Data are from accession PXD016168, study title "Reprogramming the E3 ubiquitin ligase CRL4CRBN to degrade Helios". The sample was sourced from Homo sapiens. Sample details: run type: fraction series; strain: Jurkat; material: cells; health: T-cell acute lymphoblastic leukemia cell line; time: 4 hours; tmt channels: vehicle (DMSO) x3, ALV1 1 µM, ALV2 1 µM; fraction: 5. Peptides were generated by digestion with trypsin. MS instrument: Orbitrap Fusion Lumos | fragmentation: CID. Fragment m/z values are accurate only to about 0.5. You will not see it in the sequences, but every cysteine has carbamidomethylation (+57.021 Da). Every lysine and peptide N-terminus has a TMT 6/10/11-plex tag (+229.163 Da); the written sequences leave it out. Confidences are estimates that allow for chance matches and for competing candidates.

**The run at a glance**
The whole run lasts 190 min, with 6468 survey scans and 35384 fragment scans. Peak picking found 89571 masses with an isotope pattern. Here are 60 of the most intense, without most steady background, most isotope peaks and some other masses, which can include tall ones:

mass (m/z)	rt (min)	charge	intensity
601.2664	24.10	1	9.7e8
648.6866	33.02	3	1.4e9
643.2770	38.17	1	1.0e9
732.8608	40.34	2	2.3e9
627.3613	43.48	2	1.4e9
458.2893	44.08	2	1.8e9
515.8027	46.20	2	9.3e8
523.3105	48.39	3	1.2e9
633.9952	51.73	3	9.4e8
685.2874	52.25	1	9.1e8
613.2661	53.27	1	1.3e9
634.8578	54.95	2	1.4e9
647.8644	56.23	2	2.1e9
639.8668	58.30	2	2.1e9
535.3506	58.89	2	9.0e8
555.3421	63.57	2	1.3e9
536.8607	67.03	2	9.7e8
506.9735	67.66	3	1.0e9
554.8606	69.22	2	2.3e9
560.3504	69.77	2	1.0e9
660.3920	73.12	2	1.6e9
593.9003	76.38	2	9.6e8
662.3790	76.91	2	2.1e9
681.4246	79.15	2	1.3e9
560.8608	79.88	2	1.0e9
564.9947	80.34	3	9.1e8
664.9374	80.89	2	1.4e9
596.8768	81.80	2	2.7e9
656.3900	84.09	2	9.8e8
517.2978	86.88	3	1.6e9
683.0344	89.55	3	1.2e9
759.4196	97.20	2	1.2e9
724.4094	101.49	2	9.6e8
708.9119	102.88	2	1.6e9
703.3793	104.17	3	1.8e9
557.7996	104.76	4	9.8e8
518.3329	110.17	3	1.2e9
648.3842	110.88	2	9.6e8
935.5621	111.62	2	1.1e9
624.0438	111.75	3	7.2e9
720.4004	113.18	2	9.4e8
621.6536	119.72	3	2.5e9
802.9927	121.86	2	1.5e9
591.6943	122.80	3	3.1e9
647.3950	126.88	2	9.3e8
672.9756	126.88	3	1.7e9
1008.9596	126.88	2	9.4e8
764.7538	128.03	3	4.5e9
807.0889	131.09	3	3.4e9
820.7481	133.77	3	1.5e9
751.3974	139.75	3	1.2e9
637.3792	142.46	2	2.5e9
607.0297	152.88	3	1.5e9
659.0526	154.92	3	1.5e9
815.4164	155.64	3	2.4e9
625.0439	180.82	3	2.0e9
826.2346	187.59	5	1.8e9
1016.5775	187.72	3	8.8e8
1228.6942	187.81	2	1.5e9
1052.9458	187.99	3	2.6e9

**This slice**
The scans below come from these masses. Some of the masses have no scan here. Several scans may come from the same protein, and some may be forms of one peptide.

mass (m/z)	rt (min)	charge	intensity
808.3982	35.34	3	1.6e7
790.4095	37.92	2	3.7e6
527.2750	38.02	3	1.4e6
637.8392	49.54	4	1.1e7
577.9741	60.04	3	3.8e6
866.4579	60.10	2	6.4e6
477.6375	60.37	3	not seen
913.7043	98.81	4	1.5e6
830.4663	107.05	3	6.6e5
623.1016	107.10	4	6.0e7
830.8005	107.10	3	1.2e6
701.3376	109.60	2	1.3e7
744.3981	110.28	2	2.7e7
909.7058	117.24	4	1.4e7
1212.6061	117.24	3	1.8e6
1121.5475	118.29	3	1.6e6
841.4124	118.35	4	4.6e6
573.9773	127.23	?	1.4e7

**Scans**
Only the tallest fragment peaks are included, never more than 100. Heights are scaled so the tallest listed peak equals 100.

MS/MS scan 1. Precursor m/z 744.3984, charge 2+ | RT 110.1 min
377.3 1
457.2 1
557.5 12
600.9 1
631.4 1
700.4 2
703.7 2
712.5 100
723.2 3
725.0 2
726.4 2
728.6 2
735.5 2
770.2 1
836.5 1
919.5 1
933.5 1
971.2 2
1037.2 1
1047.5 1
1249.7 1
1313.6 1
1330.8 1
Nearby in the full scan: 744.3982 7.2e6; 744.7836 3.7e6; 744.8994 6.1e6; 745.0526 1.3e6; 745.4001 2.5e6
Peptide call: FQM(ox)AYSNLLR, 90%
Protein: Signal recognition particle 14 kDa protein (SRP14, P37108)
Ion assignments:
ion	m/z
b4+	723.2

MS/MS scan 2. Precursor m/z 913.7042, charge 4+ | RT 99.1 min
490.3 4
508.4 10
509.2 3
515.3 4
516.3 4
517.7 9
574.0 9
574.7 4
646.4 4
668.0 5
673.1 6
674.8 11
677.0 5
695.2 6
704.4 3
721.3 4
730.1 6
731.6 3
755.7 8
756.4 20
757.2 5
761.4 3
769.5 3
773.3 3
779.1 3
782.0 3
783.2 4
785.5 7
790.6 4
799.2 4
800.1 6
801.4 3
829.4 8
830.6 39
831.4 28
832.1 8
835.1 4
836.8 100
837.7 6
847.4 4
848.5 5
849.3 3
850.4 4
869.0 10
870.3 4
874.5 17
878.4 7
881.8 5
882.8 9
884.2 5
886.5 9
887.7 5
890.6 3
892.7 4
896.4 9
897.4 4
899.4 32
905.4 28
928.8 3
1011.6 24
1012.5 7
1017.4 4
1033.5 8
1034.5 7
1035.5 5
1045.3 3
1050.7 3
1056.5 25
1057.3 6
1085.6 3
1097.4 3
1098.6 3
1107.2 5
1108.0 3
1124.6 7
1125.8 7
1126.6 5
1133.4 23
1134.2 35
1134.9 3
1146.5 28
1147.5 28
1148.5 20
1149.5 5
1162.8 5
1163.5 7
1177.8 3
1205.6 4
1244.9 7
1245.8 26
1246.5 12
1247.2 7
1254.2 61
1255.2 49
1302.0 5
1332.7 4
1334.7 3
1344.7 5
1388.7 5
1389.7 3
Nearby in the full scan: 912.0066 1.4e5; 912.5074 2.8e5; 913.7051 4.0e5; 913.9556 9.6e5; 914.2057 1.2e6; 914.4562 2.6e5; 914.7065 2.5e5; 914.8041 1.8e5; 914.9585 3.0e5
Peptide call: TPMNSSWLPGSPM(ox)PQAQSPEEGQRPPAGDK, 90%
Protein: PH and SEC7 domain-containing protein 4 (PSD4, Q8NDX1)
Ion assignments:
ion	m/z
b8+	1146.5
y19++	1133.4
y17+++	674.8
b8++	574.0
b7+	1033.5
b6+	847.4

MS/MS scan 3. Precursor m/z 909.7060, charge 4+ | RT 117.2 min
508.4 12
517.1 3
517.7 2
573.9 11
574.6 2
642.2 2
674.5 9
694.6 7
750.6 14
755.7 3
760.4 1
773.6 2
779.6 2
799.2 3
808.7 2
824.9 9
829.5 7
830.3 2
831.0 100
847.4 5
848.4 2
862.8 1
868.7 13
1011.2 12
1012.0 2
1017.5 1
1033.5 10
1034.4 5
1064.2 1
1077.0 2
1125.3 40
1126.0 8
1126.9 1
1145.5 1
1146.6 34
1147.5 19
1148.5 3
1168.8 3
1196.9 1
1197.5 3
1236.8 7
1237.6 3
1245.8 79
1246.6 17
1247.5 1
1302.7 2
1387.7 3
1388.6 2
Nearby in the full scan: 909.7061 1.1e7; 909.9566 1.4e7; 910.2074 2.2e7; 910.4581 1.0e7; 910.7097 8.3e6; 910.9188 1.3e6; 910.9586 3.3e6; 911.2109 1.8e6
Against scan 2, this peptide measures about 15.99 Da lighter. Recurring here: scan 2's b6+, b7+, b8+, b8++ and y17+++. Shifted by that mass, divided by the ion's charge: scan 2's y19++ to 1125.3.
Peptide call: TPMNSSWLPGSPMPQAQSPEEGQRPPAGDK, 90%
Protein: PH and SEC7 domain-containing protein 4 (PSD4, Q8NDX1)
Ion assignments:
ion	m/z
y22+++	831.0
y22++	1245.8
y19++	1125.3
b8+	1146.6
b8+ isotope	1147.5
y19+++	750.6
y23+++	868.7
y17++	1011.2
b8++	573.9
b7+	1033.5
y22-H2O+++	824.9
y17+++	674.5
y22-H2O++	1236.8
b6-H2O+	829.5
b6+	847.4
b7+ isotope	1034.4
y20++	1168.8
b11+	1387.7
y20+++	779.6
b6+ isotope	848.4
b11+ isotope	1388.6
b6-H2O+ isotope	830.3
b5+	760.4

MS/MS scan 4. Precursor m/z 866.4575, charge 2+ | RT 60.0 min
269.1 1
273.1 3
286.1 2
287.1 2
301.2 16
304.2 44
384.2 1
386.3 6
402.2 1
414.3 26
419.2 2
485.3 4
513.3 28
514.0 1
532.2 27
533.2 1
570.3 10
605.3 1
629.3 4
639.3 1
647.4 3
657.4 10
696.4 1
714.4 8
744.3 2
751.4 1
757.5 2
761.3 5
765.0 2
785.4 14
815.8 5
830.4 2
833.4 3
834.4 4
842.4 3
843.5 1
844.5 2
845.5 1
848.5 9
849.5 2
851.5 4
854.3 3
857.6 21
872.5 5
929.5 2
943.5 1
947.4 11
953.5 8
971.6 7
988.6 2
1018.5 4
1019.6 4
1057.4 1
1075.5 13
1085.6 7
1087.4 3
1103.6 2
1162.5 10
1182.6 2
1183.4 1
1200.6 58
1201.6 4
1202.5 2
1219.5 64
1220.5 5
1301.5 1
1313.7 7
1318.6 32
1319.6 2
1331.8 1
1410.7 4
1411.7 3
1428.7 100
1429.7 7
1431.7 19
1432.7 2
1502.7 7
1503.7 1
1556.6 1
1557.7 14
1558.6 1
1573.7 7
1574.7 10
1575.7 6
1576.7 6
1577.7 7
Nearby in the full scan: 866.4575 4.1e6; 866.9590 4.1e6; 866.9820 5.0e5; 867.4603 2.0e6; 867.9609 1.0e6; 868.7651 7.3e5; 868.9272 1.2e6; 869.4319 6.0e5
Peptide call: ALVGSGASVNDLDER, 99%
Protein: Serine/threonine-protein phosphatase 6 regulatory ankyrin repeat subunit A (ANKRD28, O15084)
Ion assignments:
ion	m/z
b13+	1428.7
y12+	1219.5
b11+	1200.6
y2+	304.2
y13+	1318.6
b3+	513.3
y4+	532.2
b2+	414.3
prec-H2O++	857.6
y14+	1431.7
b1+	301.2
b14+	1557.7
b7+	785.4
y10+	1075.5
y8+	947.4
b5+	657.4
y11+	1162.5
b4+	570.3
b6+	714.4
b9-H2O+	953.5
b10+	1085.6
b12+	1313.7
b9+	971.6
b13+ isotope	1429.7
a2+	386.3
y6+	761.3
b8+	872.5
y12+ isotope	1220.5
y9+	1018.5
b13-H2O+	1410.7
a3+	485.3
a1+	273.1
y5+	647.4
y7-H2O+	842.4
a7+	757.5
y6-NH3+	744.3
y2-NH3+	287.1
y3+	419.2
y13+ isotope	1319.6
y14+ isotope	1432.7
b6-H2O+	696.4
b14+ isotope	1558.6
y4+ isotope	533.2

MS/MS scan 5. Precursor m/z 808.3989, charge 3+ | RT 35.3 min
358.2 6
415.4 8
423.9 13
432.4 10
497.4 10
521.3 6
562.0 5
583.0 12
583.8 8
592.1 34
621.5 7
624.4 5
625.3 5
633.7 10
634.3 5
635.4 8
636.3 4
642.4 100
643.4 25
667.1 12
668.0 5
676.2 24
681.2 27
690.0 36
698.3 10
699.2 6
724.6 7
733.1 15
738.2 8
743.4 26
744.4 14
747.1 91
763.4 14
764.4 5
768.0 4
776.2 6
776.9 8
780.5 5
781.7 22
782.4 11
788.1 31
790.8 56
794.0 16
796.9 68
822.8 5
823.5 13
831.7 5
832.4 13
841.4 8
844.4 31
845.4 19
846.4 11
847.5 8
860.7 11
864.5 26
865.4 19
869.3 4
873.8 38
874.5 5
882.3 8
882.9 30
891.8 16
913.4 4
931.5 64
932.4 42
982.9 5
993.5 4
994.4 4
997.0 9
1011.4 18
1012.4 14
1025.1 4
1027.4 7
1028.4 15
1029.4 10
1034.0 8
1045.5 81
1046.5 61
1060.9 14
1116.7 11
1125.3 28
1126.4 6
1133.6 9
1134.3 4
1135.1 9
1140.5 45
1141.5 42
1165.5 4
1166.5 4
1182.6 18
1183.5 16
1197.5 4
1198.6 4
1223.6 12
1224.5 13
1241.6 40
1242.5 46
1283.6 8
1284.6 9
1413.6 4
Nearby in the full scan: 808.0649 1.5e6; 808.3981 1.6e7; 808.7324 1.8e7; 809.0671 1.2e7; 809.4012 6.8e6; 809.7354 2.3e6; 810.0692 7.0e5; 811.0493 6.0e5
Peptide call: QYNQTFETHNSTTPLQER, 99%
Protein: Centromere protein N (CENPN, Q96H22)
Ion assignments:
ion	m/z
y5+ or y11++	642.4
b10++	747.1
y9+	1045.5
y8+	931.5
y9+ isotope	1046.5
b11++	790.8
b7+	1140.5
y8+ isotope	932.4
b8+	1241.6
b9++	690.0
y10++	592.1
y7+	844.4
b17++	1125.3
y6+	743.4
b5+	864.5
y7+ isotope	845.4
y10+	1182.6
b6+	1011.4
y10+ isotope	1183.5
y9-NH3+	1028.4
b4+	763.4
y6+ isotope	744.4
b6+ isotope	1012.4
b8-NH3+	1224.5
b8-H2O+	1223.6
y9-NH3+ isotope	1029.4
y11+	1283.6
b3+	635.4
y9-H2O+	1027.4
b2+	521.3
b1+	358.2
b4+ isotope	764.4
y13++	780.5
y10-NH3+	1165.5
y8-H2O+	913.4
b6-NH3+	994.4
b3+ isotope	636.3
y10-NH3+ isotope	1166.5
b6-H2O+	993.5

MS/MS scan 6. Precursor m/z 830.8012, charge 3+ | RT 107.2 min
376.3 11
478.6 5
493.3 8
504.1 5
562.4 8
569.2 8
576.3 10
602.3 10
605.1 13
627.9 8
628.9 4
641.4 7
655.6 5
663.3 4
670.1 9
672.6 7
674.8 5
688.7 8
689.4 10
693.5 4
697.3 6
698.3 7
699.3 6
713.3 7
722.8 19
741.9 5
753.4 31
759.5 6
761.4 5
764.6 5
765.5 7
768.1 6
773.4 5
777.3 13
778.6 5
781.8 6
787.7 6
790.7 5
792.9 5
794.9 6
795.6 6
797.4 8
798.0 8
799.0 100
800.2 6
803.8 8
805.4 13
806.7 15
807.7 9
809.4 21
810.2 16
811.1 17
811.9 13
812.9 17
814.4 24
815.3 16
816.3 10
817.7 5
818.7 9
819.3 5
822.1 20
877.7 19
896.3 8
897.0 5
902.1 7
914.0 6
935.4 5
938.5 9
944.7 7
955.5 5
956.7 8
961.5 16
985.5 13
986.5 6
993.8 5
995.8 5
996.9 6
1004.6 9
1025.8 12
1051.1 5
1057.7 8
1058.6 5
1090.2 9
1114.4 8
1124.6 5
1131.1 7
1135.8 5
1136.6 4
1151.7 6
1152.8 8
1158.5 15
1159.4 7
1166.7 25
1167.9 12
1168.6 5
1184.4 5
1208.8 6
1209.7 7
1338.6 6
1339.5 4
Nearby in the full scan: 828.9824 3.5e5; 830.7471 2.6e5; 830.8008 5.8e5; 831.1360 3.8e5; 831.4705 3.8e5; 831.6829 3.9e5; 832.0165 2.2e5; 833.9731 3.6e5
Peptide call: FVRPILPVGPAQSSLEEQHR at M+1, 95%
Protein: PH and SEC7 domain-containing protein 4 (PSD4, Q8NDX1)
Ion assignments:
ion	m/z
b12++	753.4
b16++	961.5
b19++	1158.5
b9++	605.1
y8+	985.5
b17++	1025.8
b8++	576.3
b11++	689.4
b6-NH3+	938.5
y12++	670.1
y4+	569.2
y5+	698.3
y11++	641.4
b8+	1151.7
y8+ isotope	986.5
y12+	1338.6
b9+	1208.8
b6+	955.5
y12+ isotope	1339.5

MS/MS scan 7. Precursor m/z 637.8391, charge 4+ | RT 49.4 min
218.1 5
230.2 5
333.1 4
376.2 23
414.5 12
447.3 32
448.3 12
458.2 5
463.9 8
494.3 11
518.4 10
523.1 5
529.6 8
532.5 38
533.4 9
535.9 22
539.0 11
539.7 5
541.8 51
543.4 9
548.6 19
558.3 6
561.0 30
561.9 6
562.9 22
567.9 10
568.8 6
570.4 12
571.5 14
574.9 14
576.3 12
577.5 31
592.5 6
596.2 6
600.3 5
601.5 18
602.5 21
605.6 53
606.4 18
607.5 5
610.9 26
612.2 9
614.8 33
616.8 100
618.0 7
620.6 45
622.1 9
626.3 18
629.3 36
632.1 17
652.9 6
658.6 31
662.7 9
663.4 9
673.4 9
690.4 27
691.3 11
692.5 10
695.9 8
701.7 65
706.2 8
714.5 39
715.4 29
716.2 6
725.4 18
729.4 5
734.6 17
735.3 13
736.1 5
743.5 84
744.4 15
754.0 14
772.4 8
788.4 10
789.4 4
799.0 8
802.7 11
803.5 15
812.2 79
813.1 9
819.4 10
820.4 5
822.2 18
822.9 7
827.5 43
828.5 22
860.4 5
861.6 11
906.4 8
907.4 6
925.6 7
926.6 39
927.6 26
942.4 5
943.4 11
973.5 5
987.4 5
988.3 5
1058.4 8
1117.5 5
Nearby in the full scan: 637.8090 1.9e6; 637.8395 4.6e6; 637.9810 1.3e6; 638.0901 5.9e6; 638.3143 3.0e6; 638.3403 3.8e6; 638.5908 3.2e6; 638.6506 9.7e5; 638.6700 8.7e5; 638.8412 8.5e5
Peptide call: LSNGLLVHGPQCHSENEAK, 99%
Protein: 5'-3' exoribonuclease 1 (XRN1, Q8IZH2)
Ion assignments:
ion	m/z
y11++	743.5
y12++	812.2
b17+++	701.7
y12+++	541.8
b15+++	620.6
b6+	827.5
b7+	926.6
b5+ or y10++	714.5
b8++	532.5
y2+	447.3
b16+++	658.6
b14+++	577.5
b9++	561.0
y4+	690.4
b7+ isotope	927.6
y1+	376.2
b6+ isotope	828.5
y8++	602.5
b13++	822.2
y13+++	574.9
y2+ isotope	448.3
y3+	576.3
y13++	861.6
y4+ isotope	691.3
y5+	819.4
b11++ or y4-NH3+	673.4
y6+	906.4
y3-H2O+	558.3
b10-H2O++	600.3
y5+ isotope	820.4

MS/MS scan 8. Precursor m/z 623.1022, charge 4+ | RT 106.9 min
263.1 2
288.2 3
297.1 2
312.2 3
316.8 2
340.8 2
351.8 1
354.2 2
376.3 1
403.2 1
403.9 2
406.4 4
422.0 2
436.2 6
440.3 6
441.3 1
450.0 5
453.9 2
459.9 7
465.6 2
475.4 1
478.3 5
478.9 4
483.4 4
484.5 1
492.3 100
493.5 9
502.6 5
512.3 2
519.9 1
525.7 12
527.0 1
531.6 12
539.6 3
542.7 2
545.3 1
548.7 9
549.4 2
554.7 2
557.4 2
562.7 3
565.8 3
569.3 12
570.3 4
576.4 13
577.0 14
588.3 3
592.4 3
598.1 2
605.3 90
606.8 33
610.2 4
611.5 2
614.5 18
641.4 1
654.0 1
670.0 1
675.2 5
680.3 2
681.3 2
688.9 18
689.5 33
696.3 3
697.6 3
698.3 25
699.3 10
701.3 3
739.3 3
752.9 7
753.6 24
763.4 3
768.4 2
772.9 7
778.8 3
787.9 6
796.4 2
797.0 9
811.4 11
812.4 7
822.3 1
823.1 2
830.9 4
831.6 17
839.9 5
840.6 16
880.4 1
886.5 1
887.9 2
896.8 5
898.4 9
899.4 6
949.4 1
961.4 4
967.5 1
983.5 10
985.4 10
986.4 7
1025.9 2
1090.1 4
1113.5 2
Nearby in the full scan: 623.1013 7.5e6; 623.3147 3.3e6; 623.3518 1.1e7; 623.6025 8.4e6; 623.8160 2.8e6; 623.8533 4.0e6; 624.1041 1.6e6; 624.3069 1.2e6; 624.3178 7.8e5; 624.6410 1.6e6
Peptide call: FVRPILPVGPAQSSLEEQHR, 99%
Protein: PH and SEC7 domain-containing protein 4 (PSD4, Q8NDX1)
Ion assignments:
ion	m/z
b9++	605.3
y5+	698.3
b11++	688.9
b8++	576.4
y4+	569.3
y6+	811.4
y8+	985.4
y5+ isotope	699.3
y7+	898.4
y8+ isotope	986.4
y6+ isotope	812.4
y7+ isotope	899.4
y3+	440.3
b6++	478.3
y4+ isotope	570.3
y2+	312.2
y3+ isotope	441.3

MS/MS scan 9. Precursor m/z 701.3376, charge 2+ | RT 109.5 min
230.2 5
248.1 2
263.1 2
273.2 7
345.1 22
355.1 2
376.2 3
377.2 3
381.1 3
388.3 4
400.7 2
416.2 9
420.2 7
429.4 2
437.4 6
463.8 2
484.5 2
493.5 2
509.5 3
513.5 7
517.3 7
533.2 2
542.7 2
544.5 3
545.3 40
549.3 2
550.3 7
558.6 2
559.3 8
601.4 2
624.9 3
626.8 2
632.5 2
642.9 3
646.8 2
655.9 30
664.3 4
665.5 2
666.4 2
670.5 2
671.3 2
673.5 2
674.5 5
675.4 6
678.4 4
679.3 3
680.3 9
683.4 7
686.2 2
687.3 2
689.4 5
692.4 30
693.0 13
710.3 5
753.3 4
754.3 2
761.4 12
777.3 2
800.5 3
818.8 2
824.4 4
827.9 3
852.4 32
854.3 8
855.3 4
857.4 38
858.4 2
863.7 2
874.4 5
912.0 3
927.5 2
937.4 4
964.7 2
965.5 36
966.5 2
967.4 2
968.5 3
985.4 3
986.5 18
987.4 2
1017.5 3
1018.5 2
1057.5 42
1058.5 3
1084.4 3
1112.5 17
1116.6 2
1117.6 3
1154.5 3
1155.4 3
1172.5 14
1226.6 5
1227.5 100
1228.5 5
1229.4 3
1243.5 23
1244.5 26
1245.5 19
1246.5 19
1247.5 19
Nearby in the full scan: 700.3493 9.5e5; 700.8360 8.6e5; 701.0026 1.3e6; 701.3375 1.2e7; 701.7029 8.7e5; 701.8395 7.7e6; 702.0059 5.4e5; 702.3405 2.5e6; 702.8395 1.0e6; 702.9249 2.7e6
Peptide call: DAEFCLFDR, 99%
Protein: 5'-3' exoribonuclease 1 (XRN1, Q8IZH2)
Ion assignments:
ion	m/z
b8+	1227.5
y8+	1057.5
b3+	545.3
y6+	857.4
b6+	965.5
b5+	852.4
b1+	345.1
y7+	986.5
b7+	1112.5
b2+	416.2
y4+	550.3
y2-NH3+	273.2
a3+	517.3
y3+	437.4
y5+	710.3
b8+ isotope	1228.5
a6+	937.4
a5+	824.4
a4+	664.3
a2+	388.3
y7-H2O+	968.5
y8+ isotope	1058.5
y6+ isotope	858.4
y4-NH3+	533.2
b6+ isotope	966.5
y7+ isotope	987.4

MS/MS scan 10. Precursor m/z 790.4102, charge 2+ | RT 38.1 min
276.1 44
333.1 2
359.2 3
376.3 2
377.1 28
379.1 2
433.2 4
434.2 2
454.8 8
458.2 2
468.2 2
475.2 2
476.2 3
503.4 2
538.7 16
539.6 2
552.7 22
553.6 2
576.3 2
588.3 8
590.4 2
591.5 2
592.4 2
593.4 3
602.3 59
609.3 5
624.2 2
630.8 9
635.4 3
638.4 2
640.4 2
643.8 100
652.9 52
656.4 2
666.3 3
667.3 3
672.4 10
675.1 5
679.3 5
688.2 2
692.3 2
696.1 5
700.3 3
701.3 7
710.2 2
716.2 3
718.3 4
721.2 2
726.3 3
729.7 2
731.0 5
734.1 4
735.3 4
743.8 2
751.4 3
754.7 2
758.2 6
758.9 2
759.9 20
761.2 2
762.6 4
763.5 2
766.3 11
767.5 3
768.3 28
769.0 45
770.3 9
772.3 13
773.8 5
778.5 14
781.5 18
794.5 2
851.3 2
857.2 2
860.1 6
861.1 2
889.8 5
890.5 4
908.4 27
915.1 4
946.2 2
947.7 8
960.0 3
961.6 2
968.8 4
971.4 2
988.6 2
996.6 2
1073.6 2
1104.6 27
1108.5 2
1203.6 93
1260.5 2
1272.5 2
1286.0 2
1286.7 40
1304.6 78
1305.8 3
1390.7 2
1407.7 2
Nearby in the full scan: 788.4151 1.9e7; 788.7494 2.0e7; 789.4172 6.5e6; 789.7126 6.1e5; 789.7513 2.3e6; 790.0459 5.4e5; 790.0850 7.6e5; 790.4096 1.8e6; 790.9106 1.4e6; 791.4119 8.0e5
Peptide call: ELHGQNPVVTPC, 99%
Protein: Cleavage and polyadenylation specificity factor subunit 6 (CPSF6, Q16630)
Ion assignments:
ion	m/z
b9+	1203.6
b10+	1304.6
b9++ or y11-H2O++	602.3
b10++	652.9
y2+	276.1
b10-H2O+	1286.7
y7-H2O+	768.3
y3+	377.1
b8+	1104.6
b6+	908.4
b8++	552.7
prec-H2O++	781.5
a5+	766.3
y6+	672.4
b6++	454.8
b3+	609.3
b6-H2O+	890.5
b4+	666.3
y4+	476.2
b1+	359.2
b5+	794.5

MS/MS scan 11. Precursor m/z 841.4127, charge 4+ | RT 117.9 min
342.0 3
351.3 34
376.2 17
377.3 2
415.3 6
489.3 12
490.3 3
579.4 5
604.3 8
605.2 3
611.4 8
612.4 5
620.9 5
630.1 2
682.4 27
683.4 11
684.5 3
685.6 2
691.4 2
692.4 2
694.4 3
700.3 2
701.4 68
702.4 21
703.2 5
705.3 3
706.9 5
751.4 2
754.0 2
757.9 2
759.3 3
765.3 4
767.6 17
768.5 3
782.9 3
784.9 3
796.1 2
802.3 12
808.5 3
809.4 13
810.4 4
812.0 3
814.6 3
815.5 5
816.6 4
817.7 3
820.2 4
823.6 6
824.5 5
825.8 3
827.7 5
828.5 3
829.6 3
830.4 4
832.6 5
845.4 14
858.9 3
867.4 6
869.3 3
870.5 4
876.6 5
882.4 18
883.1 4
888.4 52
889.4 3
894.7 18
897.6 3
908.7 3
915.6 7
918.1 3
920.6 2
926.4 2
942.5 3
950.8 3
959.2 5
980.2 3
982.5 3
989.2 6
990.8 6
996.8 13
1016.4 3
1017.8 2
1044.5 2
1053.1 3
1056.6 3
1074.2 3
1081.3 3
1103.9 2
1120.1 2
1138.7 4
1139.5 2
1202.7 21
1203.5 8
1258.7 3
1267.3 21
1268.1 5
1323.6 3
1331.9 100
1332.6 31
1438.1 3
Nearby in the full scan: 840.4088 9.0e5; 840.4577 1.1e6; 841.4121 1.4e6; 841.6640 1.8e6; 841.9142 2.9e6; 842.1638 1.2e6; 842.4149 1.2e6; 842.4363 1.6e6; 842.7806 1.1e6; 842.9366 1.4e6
Peptide call: GQPVAPYNTTQFLM(ox)DDHDQEEPDLK, 99%
Protein: Protein HEXIM1 (HEXIM1, O94992)
Ion assignments:
ion	m/z
b21++	1331.9
y4+	701.4
b14-H2O++ or y20-H2O+++	888.4
y4++	351.3
y20-H2O++ or y20-NH3++	1332.6
b5+	682.4
b19++ or y8+	1202.7
b20++	1267.3
y4+ isotope	702.4
y20+++	894.7
y1+	376.2
b12++	767.6
y2+	489.3
y3+	604.3
b4+	611.4
y5+	830.4
b10+	1258.7
y12++	858.9
y3+ isotope	605.2
b8+	1056.6
y2+ isotope	490.3
y1+ isotope	377.3

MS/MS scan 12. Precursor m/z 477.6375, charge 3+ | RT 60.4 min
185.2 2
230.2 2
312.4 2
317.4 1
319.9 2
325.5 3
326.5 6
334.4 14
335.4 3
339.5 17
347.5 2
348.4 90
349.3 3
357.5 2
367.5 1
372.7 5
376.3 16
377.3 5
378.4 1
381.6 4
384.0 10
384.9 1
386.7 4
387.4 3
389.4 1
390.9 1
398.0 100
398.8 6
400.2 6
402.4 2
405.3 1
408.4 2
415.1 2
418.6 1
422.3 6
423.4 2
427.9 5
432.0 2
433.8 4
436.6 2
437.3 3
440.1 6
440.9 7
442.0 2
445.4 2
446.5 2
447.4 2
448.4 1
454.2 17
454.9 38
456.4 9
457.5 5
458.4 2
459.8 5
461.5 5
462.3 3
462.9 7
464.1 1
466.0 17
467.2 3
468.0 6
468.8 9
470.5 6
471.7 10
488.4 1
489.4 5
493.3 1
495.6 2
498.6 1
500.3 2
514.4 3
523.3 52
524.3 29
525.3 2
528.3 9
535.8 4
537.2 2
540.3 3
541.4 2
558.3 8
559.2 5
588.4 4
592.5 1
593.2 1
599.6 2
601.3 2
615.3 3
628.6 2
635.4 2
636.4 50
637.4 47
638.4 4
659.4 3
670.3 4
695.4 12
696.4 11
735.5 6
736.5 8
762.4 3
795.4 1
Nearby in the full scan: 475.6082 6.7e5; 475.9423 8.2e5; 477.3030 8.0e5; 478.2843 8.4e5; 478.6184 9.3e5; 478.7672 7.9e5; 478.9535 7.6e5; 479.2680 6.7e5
Peptide call: QVTHVIFK at M+1, 99%
Protein: Microcephalin (MCPH1, Q8NEM0)
Ion assignments:
ion	m/z
b5++	398.0
b4++	348.4
y2+	523.3
y3+	636.4
b4-H2O++	339.5
b6++	454.2
y1+	376.3
b4+	695.4
b3+	558.3
y4+	735.5
y1+ isotope	377.3
b3-H2O+	540.3

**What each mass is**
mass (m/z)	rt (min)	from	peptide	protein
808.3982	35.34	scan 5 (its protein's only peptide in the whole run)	QYNQTFETHNSTTPLQER	CENPN (rests on one peptide)
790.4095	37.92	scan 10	ELHGQNPVVTPC	CPSF6
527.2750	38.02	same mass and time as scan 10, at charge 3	ELHGQNPVVTPC	CPSF6
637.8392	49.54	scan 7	LSNGLLVHGPQCHSENEAK	XRN1
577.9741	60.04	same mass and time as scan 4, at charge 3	ALVGSGASVNDLDER	ANKRD28
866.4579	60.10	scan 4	ALVGSGASVNDLDER	ANKRD28
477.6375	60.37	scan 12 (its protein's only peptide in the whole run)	QVTHVIFK at M+1	MCPH1 (rests on one peptide)
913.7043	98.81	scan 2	TPMNSSWLPGSPM(ox)PQAQSPEEGQRPPAGDK	PSD4
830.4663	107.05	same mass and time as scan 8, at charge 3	FVRPILPVGPAQSSLEEQHR	PSD4
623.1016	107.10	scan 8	FVRPILPVGPAQSSLEEQHR	PSD4
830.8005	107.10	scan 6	FVRPILPVGPAQSSLEEQHR at M+1	PSD4
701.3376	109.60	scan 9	DAEFCLFDR	XRN1
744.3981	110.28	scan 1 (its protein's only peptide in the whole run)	FQM(ox)AYSNLLR	SRP14 (rests on one peptide)
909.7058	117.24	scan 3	TPMNSSWLPGSPMPQAQSPEEGQRPPAGDK	PSD4
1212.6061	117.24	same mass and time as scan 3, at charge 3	TPMNSSWLPGSPMPQAQSPEEGQRPPAGDK	PSD4
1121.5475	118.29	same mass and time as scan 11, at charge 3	GQPVAPYNTTQFLM(ox)DDHDQEEPDLK	HEXIM1
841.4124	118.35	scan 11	GQPVAPYNTTQFLM(ox)DDHDQEEPDLK	HEXIM1
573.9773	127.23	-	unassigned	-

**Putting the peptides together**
- Scans 2, 3, 6 and 8: 2 peptides of PH and SEC7 domain-containing protein 4 (PSD4, Q8NDX1). These scans cover residues 548-577 and 909-928 of its 1056 residues.
- Scans 7 and 9: 2 peptides of 5'-3' exoribonuclease 1 (XRN1, Q8IZH2). These scans cover residues 1100-1108 and 1476-1494 of its 1706 residues.